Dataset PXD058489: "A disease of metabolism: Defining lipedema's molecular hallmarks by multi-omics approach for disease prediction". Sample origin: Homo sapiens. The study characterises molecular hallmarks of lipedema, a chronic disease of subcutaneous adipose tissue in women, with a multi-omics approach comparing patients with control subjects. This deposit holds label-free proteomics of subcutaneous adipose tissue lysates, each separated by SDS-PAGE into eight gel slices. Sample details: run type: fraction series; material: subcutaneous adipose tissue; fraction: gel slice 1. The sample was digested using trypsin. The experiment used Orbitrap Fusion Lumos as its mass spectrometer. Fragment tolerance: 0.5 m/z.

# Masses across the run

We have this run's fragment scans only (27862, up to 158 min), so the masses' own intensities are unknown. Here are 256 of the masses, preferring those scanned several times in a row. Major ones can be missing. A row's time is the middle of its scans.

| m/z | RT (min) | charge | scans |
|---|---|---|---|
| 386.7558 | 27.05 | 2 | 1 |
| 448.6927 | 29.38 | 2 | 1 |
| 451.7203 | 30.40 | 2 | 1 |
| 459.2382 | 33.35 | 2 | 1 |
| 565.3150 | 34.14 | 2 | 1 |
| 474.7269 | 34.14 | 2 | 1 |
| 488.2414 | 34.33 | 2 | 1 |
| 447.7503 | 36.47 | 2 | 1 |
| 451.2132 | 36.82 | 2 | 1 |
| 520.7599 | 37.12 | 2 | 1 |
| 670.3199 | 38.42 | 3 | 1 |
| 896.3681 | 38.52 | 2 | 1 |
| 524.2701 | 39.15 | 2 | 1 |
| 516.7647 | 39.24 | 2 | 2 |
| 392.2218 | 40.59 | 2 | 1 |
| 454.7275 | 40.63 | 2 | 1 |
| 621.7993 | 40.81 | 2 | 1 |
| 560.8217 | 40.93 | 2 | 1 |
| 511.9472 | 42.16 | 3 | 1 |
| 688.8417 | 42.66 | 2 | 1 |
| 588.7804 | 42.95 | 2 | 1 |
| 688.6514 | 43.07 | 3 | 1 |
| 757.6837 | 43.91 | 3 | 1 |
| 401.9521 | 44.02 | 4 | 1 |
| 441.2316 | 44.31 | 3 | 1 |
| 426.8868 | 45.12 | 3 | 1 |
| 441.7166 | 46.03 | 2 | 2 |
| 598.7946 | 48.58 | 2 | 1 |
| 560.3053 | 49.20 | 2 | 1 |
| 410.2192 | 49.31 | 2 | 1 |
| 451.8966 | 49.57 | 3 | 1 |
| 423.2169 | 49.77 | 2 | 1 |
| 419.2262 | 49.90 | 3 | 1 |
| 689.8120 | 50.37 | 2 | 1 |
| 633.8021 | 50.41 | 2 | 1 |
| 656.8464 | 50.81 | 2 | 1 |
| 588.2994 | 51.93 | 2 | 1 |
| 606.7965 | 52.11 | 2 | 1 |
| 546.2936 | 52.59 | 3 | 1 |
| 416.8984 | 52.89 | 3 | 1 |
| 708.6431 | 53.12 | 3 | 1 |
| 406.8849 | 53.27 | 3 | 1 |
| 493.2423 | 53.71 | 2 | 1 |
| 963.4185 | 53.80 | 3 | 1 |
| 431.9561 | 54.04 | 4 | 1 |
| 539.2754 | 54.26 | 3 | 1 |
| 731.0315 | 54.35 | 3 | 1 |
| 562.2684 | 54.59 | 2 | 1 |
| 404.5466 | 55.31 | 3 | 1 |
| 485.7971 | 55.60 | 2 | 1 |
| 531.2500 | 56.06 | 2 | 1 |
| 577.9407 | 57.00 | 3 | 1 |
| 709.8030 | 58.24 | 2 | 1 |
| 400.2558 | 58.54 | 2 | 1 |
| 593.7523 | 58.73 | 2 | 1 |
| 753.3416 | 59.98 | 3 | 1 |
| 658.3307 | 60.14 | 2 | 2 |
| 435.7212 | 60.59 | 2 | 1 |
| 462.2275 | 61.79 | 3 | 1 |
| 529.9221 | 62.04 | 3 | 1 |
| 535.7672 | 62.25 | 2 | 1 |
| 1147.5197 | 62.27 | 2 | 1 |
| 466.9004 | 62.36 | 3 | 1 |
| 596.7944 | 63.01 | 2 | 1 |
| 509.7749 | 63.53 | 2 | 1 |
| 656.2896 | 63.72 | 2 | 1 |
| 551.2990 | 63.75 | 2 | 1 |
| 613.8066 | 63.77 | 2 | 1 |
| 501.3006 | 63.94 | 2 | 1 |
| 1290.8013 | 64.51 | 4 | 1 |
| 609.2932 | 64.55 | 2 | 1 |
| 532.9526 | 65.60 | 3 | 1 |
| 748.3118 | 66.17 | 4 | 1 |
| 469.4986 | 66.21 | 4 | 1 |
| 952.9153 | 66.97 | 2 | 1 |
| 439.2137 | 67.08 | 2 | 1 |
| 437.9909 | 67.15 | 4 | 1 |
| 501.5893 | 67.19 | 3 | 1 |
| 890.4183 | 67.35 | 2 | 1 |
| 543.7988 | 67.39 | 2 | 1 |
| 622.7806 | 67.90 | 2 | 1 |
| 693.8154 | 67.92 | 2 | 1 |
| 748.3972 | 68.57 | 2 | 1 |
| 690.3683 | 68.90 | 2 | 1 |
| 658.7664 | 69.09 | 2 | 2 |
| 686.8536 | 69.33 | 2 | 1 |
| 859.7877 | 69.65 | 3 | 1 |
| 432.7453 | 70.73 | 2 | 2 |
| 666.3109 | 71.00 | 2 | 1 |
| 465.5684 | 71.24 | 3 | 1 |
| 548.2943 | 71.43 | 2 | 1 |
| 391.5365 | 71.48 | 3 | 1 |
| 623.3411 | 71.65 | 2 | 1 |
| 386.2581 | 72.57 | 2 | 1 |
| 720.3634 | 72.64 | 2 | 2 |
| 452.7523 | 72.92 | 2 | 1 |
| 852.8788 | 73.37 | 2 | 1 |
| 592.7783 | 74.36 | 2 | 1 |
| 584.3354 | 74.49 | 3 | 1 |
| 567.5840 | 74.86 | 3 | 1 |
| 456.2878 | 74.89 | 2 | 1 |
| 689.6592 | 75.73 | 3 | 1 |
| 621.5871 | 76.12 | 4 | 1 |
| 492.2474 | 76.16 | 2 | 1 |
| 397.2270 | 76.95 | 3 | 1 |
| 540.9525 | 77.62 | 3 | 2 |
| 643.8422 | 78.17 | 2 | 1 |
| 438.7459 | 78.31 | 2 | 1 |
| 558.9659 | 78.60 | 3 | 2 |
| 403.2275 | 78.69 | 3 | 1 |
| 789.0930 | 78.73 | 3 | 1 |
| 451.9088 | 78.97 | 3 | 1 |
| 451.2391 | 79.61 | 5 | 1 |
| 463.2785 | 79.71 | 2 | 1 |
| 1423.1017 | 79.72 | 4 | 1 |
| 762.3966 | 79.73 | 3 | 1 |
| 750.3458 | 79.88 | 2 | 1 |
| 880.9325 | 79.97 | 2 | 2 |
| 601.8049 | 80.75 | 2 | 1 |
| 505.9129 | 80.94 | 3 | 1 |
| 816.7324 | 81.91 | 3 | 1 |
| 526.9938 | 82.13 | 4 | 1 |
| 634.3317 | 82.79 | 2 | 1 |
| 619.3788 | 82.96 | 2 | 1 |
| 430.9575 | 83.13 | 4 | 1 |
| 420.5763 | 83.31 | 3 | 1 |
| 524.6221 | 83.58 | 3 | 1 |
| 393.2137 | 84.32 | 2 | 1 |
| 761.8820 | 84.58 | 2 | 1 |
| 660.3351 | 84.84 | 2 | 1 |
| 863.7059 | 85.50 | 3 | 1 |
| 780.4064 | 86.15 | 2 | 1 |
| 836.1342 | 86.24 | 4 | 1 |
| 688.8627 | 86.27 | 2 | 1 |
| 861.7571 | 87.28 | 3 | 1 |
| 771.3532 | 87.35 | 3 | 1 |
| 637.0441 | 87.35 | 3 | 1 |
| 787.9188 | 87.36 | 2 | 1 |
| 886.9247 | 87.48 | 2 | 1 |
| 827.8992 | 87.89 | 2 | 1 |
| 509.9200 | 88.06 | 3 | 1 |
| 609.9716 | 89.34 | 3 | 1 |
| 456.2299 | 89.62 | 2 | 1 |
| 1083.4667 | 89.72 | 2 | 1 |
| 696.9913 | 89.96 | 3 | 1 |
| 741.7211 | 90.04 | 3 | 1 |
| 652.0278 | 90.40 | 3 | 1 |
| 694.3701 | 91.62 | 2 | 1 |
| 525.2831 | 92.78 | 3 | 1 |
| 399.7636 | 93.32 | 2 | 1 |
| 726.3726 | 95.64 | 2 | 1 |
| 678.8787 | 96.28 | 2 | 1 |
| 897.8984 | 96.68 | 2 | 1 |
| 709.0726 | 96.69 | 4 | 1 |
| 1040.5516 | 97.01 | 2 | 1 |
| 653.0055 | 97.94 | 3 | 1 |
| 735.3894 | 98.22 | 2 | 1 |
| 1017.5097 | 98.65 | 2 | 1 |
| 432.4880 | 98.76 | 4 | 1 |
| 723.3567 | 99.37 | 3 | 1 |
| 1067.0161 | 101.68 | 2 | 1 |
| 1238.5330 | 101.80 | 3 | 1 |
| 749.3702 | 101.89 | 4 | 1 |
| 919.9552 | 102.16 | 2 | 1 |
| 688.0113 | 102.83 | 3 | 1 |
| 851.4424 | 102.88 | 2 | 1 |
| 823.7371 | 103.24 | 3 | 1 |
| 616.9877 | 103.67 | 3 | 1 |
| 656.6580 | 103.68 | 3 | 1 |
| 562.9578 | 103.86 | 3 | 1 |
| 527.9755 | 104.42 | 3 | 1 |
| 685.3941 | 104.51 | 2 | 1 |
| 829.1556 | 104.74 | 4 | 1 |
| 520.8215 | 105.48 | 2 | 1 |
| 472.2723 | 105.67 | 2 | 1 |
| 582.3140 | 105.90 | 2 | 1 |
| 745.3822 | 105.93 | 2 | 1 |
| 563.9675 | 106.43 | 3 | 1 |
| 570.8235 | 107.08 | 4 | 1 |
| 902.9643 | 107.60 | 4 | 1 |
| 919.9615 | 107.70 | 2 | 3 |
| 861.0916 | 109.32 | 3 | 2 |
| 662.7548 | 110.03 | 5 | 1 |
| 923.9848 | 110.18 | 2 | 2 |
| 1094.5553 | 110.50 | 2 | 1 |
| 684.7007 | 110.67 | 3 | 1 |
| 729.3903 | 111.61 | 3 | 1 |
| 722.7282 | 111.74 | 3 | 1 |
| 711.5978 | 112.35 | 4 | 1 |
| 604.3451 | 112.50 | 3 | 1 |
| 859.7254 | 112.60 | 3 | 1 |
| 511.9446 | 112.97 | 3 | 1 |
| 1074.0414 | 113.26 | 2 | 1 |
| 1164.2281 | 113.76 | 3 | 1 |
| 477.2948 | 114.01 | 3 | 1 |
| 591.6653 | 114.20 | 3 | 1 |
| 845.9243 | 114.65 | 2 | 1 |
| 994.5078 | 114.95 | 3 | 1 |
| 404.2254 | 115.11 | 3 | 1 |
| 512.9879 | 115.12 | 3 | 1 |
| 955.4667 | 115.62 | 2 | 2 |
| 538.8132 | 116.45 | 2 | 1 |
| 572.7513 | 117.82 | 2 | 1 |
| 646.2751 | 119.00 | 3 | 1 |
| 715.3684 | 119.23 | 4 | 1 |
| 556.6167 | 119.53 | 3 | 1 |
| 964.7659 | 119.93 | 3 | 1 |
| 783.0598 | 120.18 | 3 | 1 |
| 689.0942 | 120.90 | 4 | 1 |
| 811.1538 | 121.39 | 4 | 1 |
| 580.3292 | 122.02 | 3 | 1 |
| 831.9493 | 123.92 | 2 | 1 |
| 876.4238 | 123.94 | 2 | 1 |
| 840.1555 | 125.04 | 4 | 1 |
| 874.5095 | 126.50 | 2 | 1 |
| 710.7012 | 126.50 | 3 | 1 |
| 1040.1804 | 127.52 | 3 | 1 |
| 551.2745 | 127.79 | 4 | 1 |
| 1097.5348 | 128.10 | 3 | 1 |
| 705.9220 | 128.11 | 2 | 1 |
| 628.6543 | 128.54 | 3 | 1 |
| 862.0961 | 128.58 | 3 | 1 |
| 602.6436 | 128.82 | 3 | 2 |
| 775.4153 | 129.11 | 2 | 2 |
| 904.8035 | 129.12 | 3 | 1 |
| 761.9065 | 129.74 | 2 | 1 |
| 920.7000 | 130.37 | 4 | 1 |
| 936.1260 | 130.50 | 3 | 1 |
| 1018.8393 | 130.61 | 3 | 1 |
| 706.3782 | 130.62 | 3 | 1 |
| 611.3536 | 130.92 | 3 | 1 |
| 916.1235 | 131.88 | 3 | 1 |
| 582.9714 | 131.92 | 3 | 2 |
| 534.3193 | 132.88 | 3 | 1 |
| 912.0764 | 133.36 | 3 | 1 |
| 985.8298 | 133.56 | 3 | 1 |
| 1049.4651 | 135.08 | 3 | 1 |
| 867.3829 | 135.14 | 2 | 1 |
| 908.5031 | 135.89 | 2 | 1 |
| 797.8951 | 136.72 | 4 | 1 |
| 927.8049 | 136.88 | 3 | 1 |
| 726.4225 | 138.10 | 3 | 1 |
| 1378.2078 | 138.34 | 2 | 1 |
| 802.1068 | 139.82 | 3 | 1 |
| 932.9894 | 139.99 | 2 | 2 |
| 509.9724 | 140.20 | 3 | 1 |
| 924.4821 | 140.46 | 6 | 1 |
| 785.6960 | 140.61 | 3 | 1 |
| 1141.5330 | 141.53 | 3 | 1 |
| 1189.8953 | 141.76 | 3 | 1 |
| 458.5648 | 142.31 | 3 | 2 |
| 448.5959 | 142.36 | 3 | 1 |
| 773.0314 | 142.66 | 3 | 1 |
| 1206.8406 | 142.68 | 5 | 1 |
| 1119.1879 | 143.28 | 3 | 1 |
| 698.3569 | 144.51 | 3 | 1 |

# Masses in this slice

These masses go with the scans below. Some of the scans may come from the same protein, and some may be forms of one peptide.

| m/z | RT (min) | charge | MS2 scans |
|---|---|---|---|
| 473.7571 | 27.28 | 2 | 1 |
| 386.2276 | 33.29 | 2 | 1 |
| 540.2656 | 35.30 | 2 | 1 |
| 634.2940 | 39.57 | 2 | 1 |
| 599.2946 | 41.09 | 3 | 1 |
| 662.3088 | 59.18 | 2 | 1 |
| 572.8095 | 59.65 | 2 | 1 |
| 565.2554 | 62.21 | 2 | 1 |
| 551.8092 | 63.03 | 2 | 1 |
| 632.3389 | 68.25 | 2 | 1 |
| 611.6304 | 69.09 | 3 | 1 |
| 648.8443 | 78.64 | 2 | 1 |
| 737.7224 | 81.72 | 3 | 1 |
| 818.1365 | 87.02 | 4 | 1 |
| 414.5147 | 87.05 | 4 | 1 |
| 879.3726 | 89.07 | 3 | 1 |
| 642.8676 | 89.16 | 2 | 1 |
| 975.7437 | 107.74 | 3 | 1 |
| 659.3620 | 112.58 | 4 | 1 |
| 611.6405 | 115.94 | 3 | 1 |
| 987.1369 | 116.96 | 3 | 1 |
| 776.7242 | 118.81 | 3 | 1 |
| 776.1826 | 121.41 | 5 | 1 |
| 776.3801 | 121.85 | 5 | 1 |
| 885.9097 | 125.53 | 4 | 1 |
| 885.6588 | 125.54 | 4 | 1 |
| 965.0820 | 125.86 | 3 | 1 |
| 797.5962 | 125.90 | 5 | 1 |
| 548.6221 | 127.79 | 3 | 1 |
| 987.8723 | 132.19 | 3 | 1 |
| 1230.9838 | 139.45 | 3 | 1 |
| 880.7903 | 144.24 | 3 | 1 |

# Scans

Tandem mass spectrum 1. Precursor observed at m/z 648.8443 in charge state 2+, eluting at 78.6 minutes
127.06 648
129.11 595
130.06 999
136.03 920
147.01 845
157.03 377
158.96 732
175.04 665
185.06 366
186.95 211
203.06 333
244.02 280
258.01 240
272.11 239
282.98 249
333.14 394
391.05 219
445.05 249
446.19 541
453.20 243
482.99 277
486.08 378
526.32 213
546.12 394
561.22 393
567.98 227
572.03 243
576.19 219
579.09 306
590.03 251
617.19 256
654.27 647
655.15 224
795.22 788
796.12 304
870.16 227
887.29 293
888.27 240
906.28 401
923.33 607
Fragment assignments: y1 +K = 147.01, y3 +SV = 333.14, y4 +L = 446.19, y5 +D = 561.22, y7 +SF = 795.22, y8 +Q = 923.33, b2 +TT = 203.06, b9²⁺ = 526.32, y1-H2O = 129.11, y5-H2O²⁺ = 272.11, y8-H2O²⁺ = 453.20, b2-H2O = 185.06, a2 = 175.04, y7 isotope = 796.12
Possible sequences:
- TTK[+43.0058]QSFDLSVK, 90%

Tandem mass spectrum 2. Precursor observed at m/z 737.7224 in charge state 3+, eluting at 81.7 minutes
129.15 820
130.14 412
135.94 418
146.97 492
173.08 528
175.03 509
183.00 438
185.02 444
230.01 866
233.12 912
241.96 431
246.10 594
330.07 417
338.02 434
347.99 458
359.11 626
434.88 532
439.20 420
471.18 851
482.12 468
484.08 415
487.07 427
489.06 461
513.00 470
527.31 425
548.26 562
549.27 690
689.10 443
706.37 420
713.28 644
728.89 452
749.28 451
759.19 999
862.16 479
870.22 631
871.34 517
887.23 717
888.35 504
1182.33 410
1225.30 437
Fragment assignments: y1 +R = 175.03, y2 +A = 246.10, y12²⁺ = 549.27, b4 = 487.07, b8 = 887.23, b8 isotope = 888.35
Possible sequences:
- EELDELTGEVAGGGTPLLIAAR, 90%

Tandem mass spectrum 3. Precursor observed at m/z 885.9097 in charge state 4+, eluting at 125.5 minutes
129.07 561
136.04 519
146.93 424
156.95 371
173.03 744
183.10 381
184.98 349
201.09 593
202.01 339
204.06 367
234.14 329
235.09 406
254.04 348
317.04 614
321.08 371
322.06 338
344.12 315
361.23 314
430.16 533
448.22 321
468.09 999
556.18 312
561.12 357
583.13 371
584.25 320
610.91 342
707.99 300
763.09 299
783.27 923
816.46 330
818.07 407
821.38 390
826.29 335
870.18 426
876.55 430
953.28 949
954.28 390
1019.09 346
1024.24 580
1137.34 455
Fragment assignments: y1 +K = 146.93, y2 +S = 234.14, y3 +S = 321.08, y4 +F = 468.09, y5 +D = 583.13, y7 +SL = 783.27, y9 +GL = 953.28, y11 +IA = 1137.34, b2 +LS = 201.09, b4 +ND = 430.16, b5 +M = 561.12, a2 = 173.03, Imm-Y = 136.04, y9 isotope = 954.28
Possible sequences:
- LSNDMMGSYAEM[+15.9949]KFDHTNSLNIAGLSLDFSSK isolated at M+1, 55%
- LSNDMM[+15.9949]GSYAEMKFDHTNSLNIAGLSLDFSSK isolated at M+1, 25%
- LSNDM[+15.9949]MGSYAEMKFDHTNSLNIAGLSLDFSSK isolated at M+1, 10%
The fragments leave the site open.

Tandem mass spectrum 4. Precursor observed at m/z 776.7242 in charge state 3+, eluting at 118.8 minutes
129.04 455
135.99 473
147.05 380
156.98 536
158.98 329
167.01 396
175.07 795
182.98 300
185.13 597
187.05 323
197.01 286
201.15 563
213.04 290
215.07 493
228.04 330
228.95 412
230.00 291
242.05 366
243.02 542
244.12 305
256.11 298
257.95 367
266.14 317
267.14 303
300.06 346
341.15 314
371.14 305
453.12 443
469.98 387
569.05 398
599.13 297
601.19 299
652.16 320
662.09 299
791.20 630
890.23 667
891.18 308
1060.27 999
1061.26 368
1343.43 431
Fragment assignments: y1 +R = 175.07, y5 = 662.09, y6 +E = 791.20, y7 +V = 890.23, y9 +GL = 1060.27, y12 +PSV = 1343.43, b2 +QL = 242.05, b3 +E = 371.14, b4 +V = 469.98, b5 +V = 569.05, y1-H2O = 156.98, y7 isotope = 891.18, y9 isotope = 1061.26
Possible sequences:
- QLEVVESSIPSVGLVEENEDR, 99%

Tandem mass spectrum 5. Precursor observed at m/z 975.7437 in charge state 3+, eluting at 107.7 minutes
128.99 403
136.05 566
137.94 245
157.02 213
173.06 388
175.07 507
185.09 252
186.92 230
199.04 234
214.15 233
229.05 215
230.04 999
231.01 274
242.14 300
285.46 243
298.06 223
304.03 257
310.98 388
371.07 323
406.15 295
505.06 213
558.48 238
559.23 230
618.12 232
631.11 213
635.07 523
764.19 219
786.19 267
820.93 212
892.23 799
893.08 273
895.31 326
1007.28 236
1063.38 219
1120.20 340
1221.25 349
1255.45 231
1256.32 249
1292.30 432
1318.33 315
Fragment assignments: y1 +R = 175.07, y2 +E = 304.03, y5 +MAE = 635.07, y6 +E = 764.19, y7 +K = 892.23, y8 +D = 1007.28, y9 +L = 1120.20, y10 +T = 1221.25, y11 +A = 1292.30, y21³⁺ = 786.19, b2 +YM[+15.9949] = 310.98, y1-H2O = 157.02, y5-NH3 or y16³⁺ = 618.12, Imm-Y = 136.05, y7 isotope = 893.08
Possible sequences:
- YM[+15.9949]EEM[+15.9949]ADTADAIEMATLDKEMAEER, 55%
- YM[+15.9949]EEMADTADAIEM[+15.9949]ATLDKEMAEER, 30%
- YMEEM[+15.9949]ADTADAIEM[+15.9949]ATLDKEMAEER, 5%
The fragments leave the site open.

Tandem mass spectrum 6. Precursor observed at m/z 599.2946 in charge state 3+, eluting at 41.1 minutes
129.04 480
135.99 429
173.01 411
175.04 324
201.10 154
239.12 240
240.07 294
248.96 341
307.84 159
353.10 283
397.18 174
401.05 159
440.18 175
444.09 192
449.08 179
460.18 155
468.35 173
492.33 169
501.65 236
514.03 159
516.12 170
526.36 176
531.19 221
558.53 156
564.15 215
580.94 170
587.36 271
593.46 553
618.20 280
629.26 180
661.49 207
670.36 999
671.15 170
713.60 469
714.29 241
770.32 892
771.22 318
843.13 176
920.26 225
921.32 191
Fragment assignments: y1 +R = 175.04, y4 +GPD = 444.09, y5 +S = 531.19, y6 +S = 618.20, y10²⁺ = 564.15, y12²⁺ +PD = 670.36, y13²⁺ +S = 713.60, y14²⁺ +L = 770.32, b2²⁺ +QQ = 129.04, y12-H2O²⁺ = 661.49, b2-H2O = 239.12, b2-NH3 = 240.07, b3-NH3 = 353.10, b4-NH3 = 440.18, b8-H2O²⁺ = 468.35, b10-H2O²⁺ = 580.94, y14³⁺ or y5-NH3 = 514.03, p-H2O³⁺ = 593.46
Possible sequences:
- QQLSPDRQPQSSGPDR, 99%

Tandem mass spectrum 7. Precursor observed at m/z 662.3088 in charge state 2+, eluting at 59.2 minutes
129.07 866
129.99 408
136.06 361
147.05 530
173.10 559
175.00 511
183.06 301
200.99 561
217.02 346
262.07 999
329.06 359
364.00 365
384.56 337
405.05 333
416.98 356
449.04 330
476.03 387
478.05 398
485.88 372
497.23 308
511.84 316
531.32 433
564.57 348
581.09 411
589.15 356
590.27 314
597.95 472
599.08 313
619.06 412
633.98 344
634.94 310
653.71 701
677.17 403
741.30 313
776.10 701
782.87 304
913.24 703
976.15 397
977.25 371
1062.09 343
Fragment assignments: y1 +K = 147.05, y3 +EE = 405.05, y4 +A = 476.03, y7 +GNE = 776.10, y9 +SL = 976.15, b2 +SL = 200.99, b4-H2O = 416.98, a2 = 173.10
Possible sequences:
- SLM[+15.9949]SLGNEAEEK, 99%

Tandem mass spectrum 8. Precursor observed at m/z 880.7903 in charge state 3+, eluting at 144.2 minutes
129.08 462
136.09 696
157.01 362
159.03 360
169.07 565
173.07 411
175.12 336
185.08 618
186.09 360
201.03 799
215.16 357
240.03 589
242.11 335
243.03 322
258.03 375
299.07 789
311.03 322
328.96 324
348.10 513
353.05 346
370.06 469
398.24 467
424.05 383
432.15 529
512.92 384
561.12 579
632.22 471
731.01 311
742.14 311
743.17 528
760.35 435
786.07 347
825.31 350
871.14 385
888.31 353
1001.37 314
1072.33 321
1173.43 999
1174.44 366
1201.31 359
Fragment assignments: y3²⁺ +GLK = 159.03, y4 +D = 432.15, y5 +E = 561.12, y6 +A = 632.22, y7 +Q = 760.35, y8 +Q = 888.31, y9 +I = 1001.37, b2 +LA = 185.08, b3 +N = 299.07, b4 +V = 398.24, y2-H2O = 242.11, a2 = 157.01
Possible sequences:
- LANVFEQPVAEQIEAIQQAEDGLK, 99%

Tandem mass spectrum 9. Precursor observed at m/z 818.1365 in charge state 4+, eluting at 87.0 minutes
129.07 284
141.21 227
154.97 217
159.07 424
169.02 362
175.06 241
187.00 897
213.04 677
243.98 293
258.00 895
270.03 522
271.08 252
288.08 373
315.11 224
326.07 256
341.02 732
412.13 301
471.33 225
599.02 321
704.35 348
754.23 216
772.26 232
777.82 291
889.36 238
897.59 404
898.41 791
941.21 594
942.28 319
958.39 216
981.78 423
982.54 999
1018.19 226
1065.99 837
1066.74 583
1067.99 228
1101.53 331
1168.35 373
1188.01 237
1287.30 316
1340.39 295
Fragment assignments: y1 +R = 175.06, y2 +L = 288.08, y8 = 941.21, y8²⁺ = 471.33, y11 +AGV = 1168.35, y13 +GD = 1340.39, y17²⁺ = 898.41, y17³⁺ = 599.02, y19²⁺ +PA = 981.78, y21²⁺ +PA = 1065.99, y22²⁺ +A = 1101.53, y24²⁺ +GD = 1188.01, y27²⁺ +GAA = 1287.30, b2 +DA = 187.00, b3 +A = 258.00, b9 = 754.23, y2-H2O = 270.03, b19-H2O²⁺ = 777.82, y17-NH3²⁺ or y17-H2O²⁺ = 889.36, Imm-W = 159.07, y8 isotope = 942.28
Possible sequences:
- DAAAGPDVGAAGDAPAPAPNKDGDAGVGSGHWELR, 90%

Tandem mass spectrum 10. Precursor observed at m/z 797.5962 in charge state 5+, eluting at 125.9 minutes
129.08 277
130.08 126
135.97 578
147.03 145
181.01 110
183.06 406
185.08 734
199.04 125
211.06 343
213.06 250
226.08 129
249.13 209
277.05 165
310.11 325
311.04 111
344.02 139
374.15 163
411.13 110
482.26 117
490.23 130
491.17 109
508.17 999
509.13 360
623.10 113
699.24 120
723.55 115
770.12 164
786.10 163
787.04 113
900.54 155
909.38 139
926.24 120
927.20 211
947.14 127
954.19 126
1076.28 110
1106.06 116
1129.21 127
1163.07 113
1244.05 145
Fragment assignments: y1 +K = 147.03, y2 +Y = 310.11, y3 +T = 411.13, y4 +P = 508.17, y5 +D = 623.10, y18²⁺ = 1106.06, y19²⁺ +L = 1163.07, y20²⁺ +Y = 1244.05, b2 +VL = 213.06, y1-H2O = 129.08, y4-H2O = 490.23, b9-NH3 = 909.38, a2 = 185.08, Imm-Y = 135.97, y4 isotope = 509.13
Possible sequences:
- VLQN[+0.9840]GGDKLETMPLYLEDDIRPDIKDDIYDPTYK, 35%

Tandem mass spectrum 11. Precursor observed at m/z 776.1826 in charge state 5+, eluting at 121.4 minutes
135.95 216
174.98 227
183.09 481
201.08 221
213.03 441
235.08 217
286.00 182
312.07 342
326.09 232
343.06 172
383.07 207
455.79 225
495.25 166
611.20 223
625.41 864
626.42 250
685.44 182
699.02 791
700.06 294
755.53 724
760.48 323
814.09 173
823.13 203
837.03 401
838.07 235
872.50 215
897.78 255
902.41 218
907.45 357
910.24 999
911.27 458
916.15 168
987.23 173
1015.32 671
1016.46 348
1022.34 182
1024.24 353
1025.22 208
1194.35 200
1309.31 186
Fragment assignments: y1 +R = 174.98, y2 +H = 312.07, y5 +EEE = 699.02, y7 +PN = 910.24, y7²⁺ = 455.79, y8 +N = 1024.24, y10 +GL = 1194.35, y11 +D = 1309.31, y13²⁺ +PI = 760.48, b3 +EGR = 343.06, b8 = 902.41, b9 +L = 1015.32, b11²⁺ +PH = 625.41, b13²⁺ +FL = 755.53, b14²⁺ +Y = 837.03, b15²⁺ +A = 872.50, b16²⁺ +S = 916.15, b3-NH3 = 326.09, b18²⁺ or b28³⁺ = 1022.34, Imm-Y = 135.95, y5 isotope = 700.06, y7 isotope = 911.27, b9 isotope = 1016.46, y8 isotope = 1025.22
Possible sequences:
- EGRPVYISLPHFLYASPDVSEPIDGLNPNEEEHR, 99%

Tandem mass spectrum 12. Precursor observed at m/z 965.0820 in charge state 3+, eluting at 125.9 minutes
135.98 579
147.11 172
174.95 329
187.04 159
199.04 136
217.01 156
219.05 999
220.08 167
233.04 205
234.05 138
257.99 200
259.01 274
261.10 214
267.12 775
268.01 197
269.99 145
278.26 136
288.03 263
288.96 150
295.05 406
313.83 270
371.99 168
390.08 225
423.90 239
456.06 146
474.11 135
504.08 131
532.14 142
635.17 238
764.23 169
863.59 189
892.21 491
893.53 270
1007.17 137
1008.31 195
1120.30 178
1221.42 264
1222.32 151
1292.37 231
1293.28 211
Fragment assignments: y1 +R = 174.95, y3²⁺ +EE = 217.01, y4 +A = 504.08, y5 +M = 635.17, y6 +E = 764.23, y7 +K = 892.21, y8 +D = 1007.17, y9 +L = 1120.30, y10 +T = 1221.42, y11 +A = 1292.37, b2 +YM = 295.05, b3 +E = 423.90, a2 = 267.12, Imm-Y = 135.98, y10 isotope = 1222.32, y11 isotope = 1293.28
Possible sequences:
- YMEEMADTADAIEMATLDKEMAEER, 99%

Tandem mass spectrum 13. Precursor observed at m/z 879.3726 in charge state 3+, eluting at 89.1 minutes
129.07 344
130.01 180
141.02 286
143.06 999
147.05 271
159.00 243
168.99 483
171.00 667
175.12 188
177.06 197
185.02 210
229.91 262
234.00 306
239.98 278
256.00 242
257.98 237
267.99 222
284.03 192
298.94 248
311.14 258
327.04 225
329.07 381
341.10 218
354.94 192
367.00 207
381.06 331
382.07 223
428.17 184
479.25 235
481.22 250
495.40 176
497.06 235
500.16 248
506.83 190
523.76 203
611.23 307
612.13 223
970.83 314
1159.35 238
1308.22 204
Fragment assignments: no assignments
Possible sequences: not identified

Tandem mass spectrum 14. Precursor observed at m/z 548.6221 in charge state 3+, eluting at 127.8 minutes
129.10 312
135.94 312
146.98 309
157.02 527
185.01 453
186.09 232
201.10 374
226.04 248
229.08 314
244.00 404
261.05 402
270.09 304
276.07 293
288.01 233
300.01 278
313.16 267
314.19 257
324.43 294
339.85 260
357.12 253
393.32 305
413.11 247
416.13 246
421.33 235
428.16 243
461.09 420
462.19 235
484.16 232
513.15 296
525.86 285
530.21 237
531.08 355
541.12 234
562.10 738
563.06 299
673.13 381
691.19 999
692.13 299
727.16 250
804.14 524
Fragment assignments: y1 +K = 146.98, y2 +E = 276.07, y4 +GQ = 461.09, y5 +T = 562.10, y6 +E = 691.19, y7 +L = 804.14, b2 +AL = 185.01, b3 +Q = 313.16, b4 +D = 428.16, b5 +L = 541.12, b7 +AD = 727.16, a2 = 157.02, a5 = 513.15, y5 isotope = 563.06, y6 isotope = 692.13
Possible sequences:
- ALQDLADLLETGQEK, 99%

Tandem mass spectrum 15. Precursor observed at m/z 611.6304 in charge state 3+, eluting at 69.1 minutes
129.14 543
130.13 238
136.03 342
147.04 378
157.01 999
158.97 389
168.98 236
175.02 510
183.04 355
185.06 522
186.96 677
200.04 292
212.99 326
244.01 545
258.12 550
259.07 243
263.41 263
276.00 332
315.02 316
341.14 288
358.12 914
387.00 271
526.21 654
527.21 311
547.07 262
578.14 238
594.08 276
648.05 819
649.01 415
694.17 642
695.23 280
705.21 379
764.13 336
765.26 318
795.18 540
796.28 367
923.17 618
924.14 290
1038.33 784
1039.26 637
Compared with scan 9, the neutral mass is about 1436.65 Da lighter. The peaks in common include that scan's b2 and b3. Moved by the same mass, divided by the ion's charge: that scan's y19²⁺ to 263.41 (y5²⁺ here).
Fragment assignments: y1 +K = 147.04, y3 +PN = 358.12, y5 +PA = 526.21, y5²⁺ = 263.41, y7 +PA = 694.17, b2 +DA = 186.96, b3 +A = 258.12, y3-NH3 = 341.14, b2-H2O = 168.98, a2 = 158.97, y5 isotope = 527.21, y7 isotope = 695.23
Possible sequences:
- DAAAGPDVGAAGDAPAPAPNK, 90%

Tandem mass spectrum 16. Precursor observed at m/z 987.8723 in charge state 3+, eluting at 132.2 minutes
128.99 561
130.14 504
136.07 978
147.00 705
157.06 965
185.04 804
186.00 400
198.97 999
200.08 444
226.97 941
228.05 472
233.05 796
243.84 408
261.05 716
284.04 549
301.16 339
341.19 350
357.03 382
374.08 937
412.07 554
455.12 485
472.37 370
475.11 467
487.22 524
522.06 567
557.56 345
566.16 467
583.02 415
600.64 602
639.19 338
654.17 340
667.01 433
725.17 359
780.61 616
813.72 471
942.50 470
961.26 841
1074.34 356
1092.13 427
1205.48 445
Fragment assignments: y1 +K = 147.00, y3 +NI = 374.08, y4 +L = 487.22, y8 = 961.26, y10 +DE = 1205.48, y13²⁺ +PEK = 780.61, b1 +[+43.0058]-L = 157.06, b3 +AI = 341.19, a1 or y1-H2O = 128.99, Imm-Y = 136.07
Possible sequences:
- [+43.0058]-LAIPEGKQVFLYPEKDEPTYILNIK, 85%

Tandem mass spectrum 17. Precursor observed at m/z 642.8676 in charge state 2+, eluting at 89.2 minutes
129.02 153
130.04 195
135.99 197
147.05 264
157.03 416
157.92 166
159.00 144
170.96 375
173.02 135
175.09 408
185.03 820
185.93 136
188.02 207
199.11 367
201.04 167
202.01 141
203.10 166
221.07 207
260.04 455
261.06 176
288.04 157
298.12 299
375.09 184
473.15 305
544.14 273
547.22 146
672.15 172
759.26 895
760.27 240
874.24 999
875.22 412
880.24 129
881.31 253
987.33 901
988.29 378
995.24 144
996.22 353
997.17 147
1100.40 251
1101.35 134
Fragment assignments: y1 +R = 175.09, y2 +I = 288.04, y4 +GQ = 473.15, y5 +A = 544.14, y6 +Q = 672.15, y7 +S = 759.26, y8 +D = 874.24, y9 +L = 987.33, y10 +I = 1100.40, b2 +LA = 185.03, b3 +I = 298.12, a2 = 157.03, y7 isotope = 760.27, y8 isotope = 875.22, y9 isotope = 988.29, y10 isotope = 1101.35
Possible sequences:
- LAILDSQAGQIR, 99%

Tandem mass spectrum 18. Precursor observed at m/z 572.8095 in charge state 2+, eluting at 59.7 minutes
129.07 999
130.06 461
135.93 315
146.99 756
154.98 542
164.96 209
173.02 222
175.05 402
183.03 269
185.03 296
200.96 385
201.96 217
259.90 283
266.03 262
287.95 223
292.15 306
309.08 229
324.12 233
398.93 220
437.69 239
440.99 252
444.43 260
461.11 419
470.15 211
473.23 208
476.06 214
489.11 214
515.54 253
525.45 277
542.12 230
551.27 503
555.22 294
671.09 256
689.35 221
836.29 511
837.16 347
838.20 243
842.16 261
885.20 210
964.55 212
Fragment assignments: y1 +K = 146.99, y2 +I = 259.90, y4 +SN = 461.11, y6 +LD = 689.35, y7 +F = 836.29, y8 +K = 964.55, b2 +[+43.0058]-HK = 309.08, b7 = 885.20, y1-H2O = 129.07, b2-NH3 = 292.15, b4-H2O = 551.27, y7 isotope = 837.16
Possible sequences:
- [+43.0058]-HKFLDSNIK, 65%
- HK[+43.0058]FLDSNIK, 20%
The fragments leave the site open.

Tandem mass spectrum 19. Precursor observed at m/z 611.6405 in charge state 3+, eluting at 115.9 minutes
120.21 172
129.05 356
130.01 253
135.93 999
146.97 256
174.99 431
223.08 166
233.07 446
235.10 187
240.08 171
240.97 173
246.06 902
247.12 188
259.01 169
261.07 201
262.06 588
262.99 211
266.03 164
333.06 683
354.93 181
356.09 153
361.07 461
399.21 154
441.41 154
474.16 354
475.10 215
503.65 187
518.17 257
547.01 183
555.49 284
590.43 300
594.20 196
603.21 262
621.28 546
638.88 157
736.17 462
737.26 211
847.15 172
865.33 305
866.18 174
Fragment assignments: y1 +R = 174.99, y2 +A = 246.06, y3 +D = 361.07, y4 +L = 474.16, y5 +F = 621.28, y6 +D = 736.17, y7 +E = 865.33, b2 +IF = 261.07, b4 +KE = 518.17, y5-H2O = 603.21, a2 = 233.07, Imm-Y = 135.93, y6 isotope = 737.26, y7 isotope = 866.18
Possible sequences:
- IFKELSSYEDFLDAR, 99%

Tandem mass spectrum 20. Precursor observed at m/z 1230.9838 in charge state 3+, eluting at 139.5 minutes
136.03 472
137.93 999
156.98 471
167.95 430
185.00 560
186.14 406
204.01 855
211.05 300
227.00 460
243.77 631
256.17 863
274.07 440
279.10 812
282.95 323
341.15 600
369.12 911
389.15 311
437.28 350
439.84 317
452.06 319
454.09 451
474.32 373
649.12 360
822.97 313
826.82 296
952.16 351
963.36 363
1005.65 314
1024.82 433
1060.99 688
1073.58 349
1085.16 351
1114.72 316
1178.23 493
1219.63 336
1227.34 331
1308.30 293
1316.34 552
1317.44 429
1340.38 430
Fragment assignments: y11 = 1219.63, b2 +AL = 185.00, b3 +A = 256.17, b4 +L = 369.12, b10 = 963.36, a2 = 156.98
Possible sequences:
- ALALLGVLPDGDSSLEDQALPVTVPTGASEEQLEKK, 60%

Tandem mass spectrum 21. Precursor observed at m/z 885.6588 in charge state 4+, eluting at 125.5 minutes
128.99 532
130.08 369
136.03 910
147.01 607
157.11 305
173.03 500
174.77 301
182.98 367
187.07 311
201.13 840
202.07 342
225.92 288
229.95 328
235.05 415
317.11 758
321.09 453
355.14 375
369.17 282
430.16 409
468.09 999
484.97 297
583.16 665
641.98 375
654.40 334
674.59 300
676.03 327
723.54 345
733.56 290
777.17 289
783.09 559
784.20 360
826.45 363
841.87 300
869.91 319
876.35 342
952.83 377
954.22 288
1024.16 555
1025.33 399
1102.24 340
Fragment assignments: y1 +K = 147.01, y3 +SS = 321.09, y4 +F = 468.09, y5 +D = 583.16, y7 +SL = 783.09, b2 +LS = 201.13, b4 +ND = 430.16, y1-H2O = 128.99, y23-H2O³⁺ = 841.87, a2 = 173.03, Imm-Y = 136.03, y7 isotope = 784.20
Possible sequences:
- LSNDMMGSYAEM[+15.9949]KFDHTNSLNIAGLSLDFSSK, 40%
- LSNDMM[+15.9949]GSYAEMKFDHTNSLNIAGLSLDFSSK, 30%
- LSNDM[+15.9949]MGSYAEMKFDHTNSLNIAGLSLDFSSK, 15%
The fragments leave the site open.

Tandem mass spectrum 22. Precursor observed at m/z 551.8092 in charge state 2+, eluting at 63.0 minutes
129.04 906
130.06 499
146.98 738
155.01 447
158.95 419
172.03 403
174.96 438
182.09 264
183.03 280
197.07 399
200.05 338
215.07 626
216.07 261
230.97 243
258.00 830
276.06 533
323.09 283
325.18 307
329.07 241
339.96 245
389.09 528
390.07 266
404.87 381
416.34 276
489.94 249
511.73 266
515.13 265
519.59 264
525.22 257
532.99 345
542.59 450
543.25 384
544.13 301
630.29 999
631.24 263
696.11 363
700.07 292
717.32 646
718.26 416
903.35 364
Fragment assignments: y1 +K = 146.98, y2 +E = 276.06, y3 +I = 389.09, y6 +NTI = 717.32, y8 +SV = 903.35, b2 +QA = 200.05, y1-H2O = 129.04, b2-H2O = 182.09, b2-NH3 = 183.03, a2 = 172.03, p-H2O²⁺ = 542.59
Possible sequences:
- QASVNTIIEK, 99%

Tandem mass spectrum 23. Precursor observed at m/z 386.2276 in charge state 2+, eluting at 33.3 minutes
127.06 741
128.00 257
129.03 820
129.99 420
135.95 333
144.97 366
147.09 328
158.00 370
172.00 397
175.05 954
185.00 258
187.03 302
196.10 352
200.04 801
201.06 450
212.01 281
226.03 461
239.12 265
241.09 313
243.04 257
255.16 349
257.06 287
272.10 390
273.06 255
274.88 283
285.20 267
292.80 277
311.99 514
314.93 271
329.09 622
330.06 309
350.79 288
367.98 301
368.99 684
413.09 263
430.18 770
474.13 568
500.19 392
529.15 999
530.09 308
Fragment assignments: y1 +R = 175.05, y2 +P = 272.10, y3 +G = 329.09, b2 +EG = 187.03, b3 +K = 314.93, b5 +KG = 500.19
Possible sequences:
- EGKKGPR, 45%

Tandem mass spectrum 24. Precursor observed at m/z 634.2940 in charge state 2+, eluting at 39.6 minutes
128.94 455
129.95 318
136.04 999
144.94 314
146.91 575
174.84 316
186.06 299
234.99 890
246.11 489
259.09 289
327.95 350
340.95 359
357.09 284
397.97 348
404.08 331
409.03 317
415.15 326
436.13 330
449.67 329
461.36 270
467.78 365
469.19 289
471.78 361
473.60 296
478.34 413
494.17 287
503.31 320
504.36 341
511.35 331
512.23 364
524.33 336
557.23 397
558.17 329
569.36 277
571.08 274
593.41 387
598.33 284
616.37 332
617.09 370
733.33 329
Fragment assignments: y1 +K = 146.91, y2 +V = 246.11, y4 +EE = 504.36, y6 +DN = 733.33, y9²⁺ +SGK = 503.31, y3-H2O = 357.09, y9-H2O²⁺ = 494.17, a2 = 234.99
Possible sequences:
- DFSGKDNEEVK, 99%

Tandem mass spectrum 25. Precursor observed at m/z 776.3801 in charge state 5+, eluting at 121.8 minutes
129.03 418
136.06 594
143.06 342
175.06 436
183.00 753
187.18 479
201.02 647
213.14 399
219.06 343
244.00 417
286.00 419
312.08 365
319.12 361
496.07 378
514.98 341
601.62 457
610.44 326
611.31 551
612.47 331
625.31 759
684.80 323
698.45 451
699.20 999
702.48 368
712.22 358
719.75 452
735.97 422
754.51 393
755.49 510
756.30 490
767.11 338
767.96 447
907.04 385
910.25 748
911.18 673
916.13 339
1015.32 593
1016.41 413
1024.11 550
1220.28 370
Fragment assignments: y1 +R = 175.06, y2 +H = 312.08, y5 +EEE = 699.20, y20³⁺ = 735.97, b2 +EG = 187.18, b11²⁺ = 625.31, b13²⁺ +FL = 755.49, b16²⁺ +YAS = 916.13, y12²⁺ or y19³⁺ = 712.22, Imm-Y = 136.06
Possible sequences:
- EGRPVYISLPHFLYASPDVSEPIDGLNPN[+0.9840]EEEHR, 50%
- EGRPVYISLPHFLYASPDVSEPIDGLN[+0.9840]PNEEEHR, 30%
The fragments leave the site open.

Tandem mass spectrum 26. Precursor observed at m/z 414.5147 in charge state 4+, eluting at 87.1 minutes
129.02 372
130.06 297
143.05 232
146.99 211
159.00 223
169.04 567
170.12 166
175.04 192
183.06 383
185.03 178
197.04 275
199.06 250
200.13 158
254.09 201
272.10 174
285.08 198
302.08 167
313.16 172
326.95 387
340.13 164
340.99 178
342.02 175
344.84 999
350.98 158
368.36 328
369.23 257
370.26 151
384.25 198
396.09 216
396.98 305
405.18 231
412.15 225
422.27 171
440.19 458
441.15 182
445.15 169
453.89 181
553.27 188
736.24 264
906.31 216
Fragment assignments: y1 +K = 146.99, y4 +ANL = 445.15, y6²⁺ +PH = 340.13, y7 +G = 736.24, y9 +GI = 906.31, y9²⁺ = 453.89, y11³⁺ +PV = 368.36, b3 +KVI = 340.99, b4 +V = 440.19, b5 +I = 553.27, y1-H2O = 129.02, a3 = 313.16, b4 isotope = 441.15
Possible sequences:
- KVIVIPVGIGPHANLK, 99%

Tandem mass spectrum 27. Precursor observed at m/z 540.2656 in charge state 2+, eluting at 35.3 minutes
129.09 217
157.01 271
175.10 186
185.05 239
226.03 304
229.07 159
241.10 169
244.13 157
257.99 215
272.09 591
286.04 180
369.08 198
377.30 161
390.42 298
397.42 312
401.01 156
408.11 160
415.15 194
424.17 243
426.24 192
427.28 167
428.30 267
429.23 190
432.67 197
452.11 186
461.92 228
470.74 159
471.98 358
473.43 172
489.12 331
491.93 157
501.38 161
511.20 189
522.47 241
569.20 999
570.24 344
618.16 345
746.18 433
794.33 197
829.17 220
Fragment assignments: y1 +R = 175.10, y2 +P = 272.09, y3 +E = 401.01, y4 +A = 471.98, y5 +P = 569.20, y7 +PQ = 794.33, y8²⁺ +G = 426.24, b4 = 229.07, b5 +G = 286.04, b7 +PQ = 511.20, y1-H2O = 157.01, a5 = 257.99, y5 isotope = 570.24
Possible sequences:
- GGGGGPQPAEPR, 99%

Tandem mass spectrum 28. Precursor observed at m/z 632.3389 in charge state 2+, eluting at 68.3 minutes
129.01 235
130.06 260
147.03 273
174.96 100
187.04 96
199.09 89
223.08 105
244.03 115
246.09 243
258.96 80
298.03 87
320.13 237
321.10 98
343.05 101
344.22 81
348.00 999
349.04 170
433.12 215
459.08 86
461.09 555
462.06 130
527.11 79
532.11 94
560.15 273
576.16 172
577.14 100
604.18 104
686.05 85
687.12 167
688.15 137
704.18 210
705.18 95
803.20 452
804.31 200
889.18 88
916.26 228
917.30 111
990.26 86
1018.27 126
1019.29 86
Fragment assignments: y1 +K = 147.03, y2 +V = 246.09, y5 +ADQ = 560.15, b2 +EG = 187.04, b6 = 704.18, b9 +ADQ = 1018.27, y1-H2O = 129.01, b6 isotope = 705.18, b9 isotope = 1019.29
Possible sequences:
- EGVYRVADQVK, 90%

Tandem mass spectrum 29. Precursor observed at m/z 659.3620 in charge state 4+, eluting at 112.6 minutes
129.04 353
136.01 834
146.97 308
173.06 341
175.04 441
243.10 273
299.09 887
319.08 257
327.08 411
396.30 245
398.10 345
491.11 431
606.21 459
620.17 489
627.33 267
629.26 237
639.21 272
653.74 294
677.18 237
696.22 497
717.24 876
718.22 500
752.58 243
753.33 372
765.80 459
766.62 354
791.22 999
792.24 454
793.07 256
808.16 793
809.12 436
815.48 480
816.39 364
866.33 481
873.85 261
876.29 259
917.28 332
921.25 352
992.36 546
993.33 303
Fragment assignments: y1 +K = 146.97, y8 = 917.28, y14²⁺ = 765.80, y15²⁺ +V = 815.48, y16²⁺ +T = 866.33, y18³⁺ +NI = 653.74, b5 = 677.18, b6 +N = 791.22, b6²⁺ = 396.30, y1-H2O = 129.04, y2-NH3 = 243.10, b6 isotope = 792.24
Possible sequences:
- FFRPENITVSSRPSVEQLSSLIK, 99%

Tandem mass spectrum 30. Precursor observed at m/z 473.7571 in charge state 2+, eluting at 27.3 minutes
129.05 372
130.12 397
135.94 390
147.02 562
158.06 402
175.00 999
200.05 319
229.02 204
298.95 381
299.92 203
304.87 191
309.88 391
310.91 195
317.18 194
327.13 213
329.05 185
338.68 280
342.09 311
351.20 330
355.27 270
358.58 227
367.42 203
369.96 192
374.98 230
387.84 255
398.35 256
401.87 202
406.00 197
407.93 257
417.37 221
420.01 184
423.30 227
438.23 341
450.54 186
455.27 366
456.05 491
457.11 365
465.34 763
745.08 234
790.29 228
Fragment assignments: y1 +R = 175.00, y7 = 790.29, b3 +RLQ = 398.35, b6²⁺ +SES = 351.20, y2-NH3 = 229.02, a1 = 129.05
Possible sequences:
- RLQSESAR, 95%

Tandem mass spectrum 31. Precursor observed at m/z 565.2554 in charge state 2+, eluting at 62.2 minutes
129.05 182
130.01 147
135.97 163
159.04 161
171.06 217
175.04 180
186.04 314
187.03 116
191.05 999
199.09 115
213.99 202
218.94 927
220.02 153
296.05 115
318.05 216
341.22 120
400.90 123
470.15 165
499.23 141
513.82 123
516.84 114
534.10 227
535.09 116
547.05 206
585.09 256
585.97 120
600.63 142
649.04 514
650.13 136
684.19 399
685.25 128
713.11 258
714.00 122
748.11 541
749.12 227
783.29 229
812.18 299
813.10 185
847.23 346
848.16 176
Fragment assignments: y1 +R = 175.04, y5 = 713.11, y6 +V = 812.18, b2 +AF = 218.94, b3 +V = 318.05, a2 = 191.05, y5 isotope = 714.00, y6 isotope = 813.10
Possible sequences:
- AFVVDM[+15.9949]M[+15.9949]ER, 99%

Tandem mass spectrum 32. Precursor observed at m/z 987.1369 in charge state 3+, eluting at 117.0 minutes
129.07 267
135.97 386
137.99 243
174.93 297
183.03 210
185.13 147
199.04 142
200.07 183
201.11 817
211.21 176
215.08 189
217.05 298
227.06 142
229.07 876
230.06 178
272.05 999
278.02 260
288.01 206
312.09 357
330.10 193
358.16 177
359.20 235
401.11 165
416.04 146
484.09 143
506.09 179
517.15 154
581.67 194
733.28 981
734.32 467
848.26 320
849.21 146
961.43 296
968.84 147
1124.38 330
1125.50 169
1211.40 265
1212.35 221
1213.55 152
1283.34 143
Fragment assignments: y1 +R = 174.93, y2 +P = 272.05, y3 +E = 401.11, y6 +GFK = 733.28, y7 +D = 848.26, y8 +I = 961.43, y9 +Y = 1124.38, y10 +S = 1211.40, b2 +VE = 229.07, b4²⁺ +LS = 215.08, a2 or y3²⁺ = 201.11, Imm-Y = 135.97, y6 isotope = 734.32, y7 isotope = 849.21, y9 isotope = 1125.50, y10 isotope = 1212.35
Possible sequences:
- VELSEIN[+0.9840]GDAGSNYINASYIDGFKEPR, 30%
- VELSEINGDAGSN[+0.9840]YINASYIDGFKEPR, 5%
The fragments leave the site open.

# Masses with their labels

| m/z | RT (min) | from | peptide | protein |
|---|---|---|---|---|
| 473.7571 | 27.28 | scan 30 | RLQSESAR | PHLDB1 |
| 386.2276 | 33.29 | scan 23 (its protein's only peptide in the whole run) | EGKKGPR (only a guess) | C6orf132, if the peptide is right (rests on one peptide) |
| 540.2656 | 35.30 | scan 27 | GGGGGPQPAEPR | ADRA2A |
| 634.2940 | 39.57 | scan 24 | DFSGKDNEEVK | TRAPPC8 |
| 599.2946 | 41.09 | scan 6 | QQLSPDRQPQSSGPDR | KIF13A |
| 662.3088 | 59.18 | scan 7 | SLM[+15.9949]SLGNEAEEK | ZZEF1 |
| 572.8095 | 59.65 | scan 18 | [+43.0058]-HKFLDSNIK (site uncertain) | APOB |
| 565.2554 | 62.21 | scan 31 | AFVVDM[+15.9949]M[+15.9949]ER | VWF |
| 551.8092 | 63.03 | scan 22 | QASVNTIIEK | SYNE1 |
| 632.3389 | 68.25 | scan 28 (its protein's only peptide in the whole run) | EGVYRVADQVK | SDR16C5 (rests on one peptide) |
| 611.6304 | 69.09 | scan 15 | DAAAGPDVGAAGDAPAPAPNK | DGAT1 |
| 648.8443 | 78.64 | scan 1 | TTK[+43.0058]QSFDLSVK | APOB |
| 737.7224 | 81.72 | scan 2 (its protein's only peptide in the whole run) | EELDELTGEVAGGGTPLLIAAR | FEM1A (rests on one peptide) |
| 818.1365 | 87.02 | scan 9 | DAAAGPDVGAAGDAPAPAPNKDGDAGVGSGHWELR | DGAT1 |
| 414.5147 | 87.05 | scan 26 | KVIVIPVGIGPHANLK | VWF |
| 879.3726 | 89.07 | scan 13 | no label | - |
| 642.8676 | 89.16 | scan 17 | LAILDSQAGQIR | PHLDB1 |
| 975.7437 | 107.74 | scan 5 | YM[+15.9949]EEM[+15.9949]ADTADAIEMATLDKEMAEER (site uncertain) | DCTN1 |
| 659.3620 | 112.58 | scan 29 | FFRPENITVSSRPSVEQLSSLIK | TRAPPC8 |
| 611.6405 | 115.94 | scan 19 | IFKELSSYEDFLDAR | LNPEP |
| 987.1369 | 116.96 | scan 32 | VELSEIN[+0.9840]GDAGSNYINASYIDGFKEPR (only a guess) | PTPRC, if the peptide is right |
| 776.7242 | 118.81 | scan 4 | QLEVVESSIPSVGLVEENEDR | SYNE1 |
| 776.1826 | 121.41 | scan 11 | EGRPVYISLPHFLYASPDVSEPIDGLNPNEEEHR | CD36 |
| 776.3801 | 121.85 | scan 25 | EGRPVYISLPHFLYASPDVSEPIDGLNPN[+0.9840]EEEHR (only a guess) | CD36, if the peptide is right |
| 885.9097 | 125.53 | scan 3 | LSNDMMGSYAEM[+15.9949]KFDHTNSLNIAGLSLDFSSK isolated at M+1 (site uncertain) | APOB |
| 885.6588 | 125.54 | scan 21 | LSNDMMGSYAEM[+15.9949]KFDHTNSLNIAGLSLDFSSK (site uncertain) | APOB |
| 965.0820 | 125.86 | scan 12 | YMEEMADTADAIEMATLDKEMAEER | DCTN1 |
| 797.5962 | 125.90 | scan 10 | VLQN[+0.9840]GGDKLETMPLYLEDDIRPDIKDDIYDPTYK (only a guess) | SCD, if the peptide is right |
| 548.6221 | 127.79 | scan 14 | ALQDLADLLETGQEK | SYNE1 |
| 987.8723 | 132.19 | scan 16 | [+43.0058]-LAIPEGKQVFLYPEKDEPTYILNIK | APOB |
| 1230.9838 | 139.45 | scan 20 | ALALLGVLPDGDSSLEDQALPVTVPTGASEEQLEKK (uncertain) | ZZEF1, if the peptide is right |
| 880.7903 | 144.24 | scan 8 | LANVFEQPVAEQIEAIQQAEDGLK | SYNE1 |

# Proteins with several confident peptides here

- Scans 1, 3, 16, 18 and 21: 4 peptides of Apolipoprotein B-100 (APOB, P04114). These scans cover residues 133-157, 1428-1436, 1738-1769 and 3164-3174 of its 4563 residues.
- Scans 4, 8, 14 and 22: 4 peptides of Nesprin-1 (SYNE1, Q8NF91). These scans cover residues 4186-4195, 6511-6534, 6594-6608 and 6704-6724 of its 8797 residues.
- Scans 9 and 15: 2 peptides of Diacylglycerol O-acyltransferase 1 (DGAT1, O75907). These scans cover residues 33-67 of its 488 residues.
- Scans 17 and 30: 2 peptides of Pleckstrin homology-like domain family B member 1 (PHLDB1, Q86UU1). These scans cover residues 848-859 and 1193-1200 of its 1377 residues.
- Scans 24 and 29: 2 peptides of Trafficking protein particle complex subunit 8 (TRAPPC8, Q9Y2L5). These scans cover residues 784-794 and 1289-1311 of its 1435 residues.
- Scans 26 and 31: 2 peptides of von Willebrand factor (VWF, P04275). These scans cover residues 1298-1306 and 1408-1423 of its 2813 residues.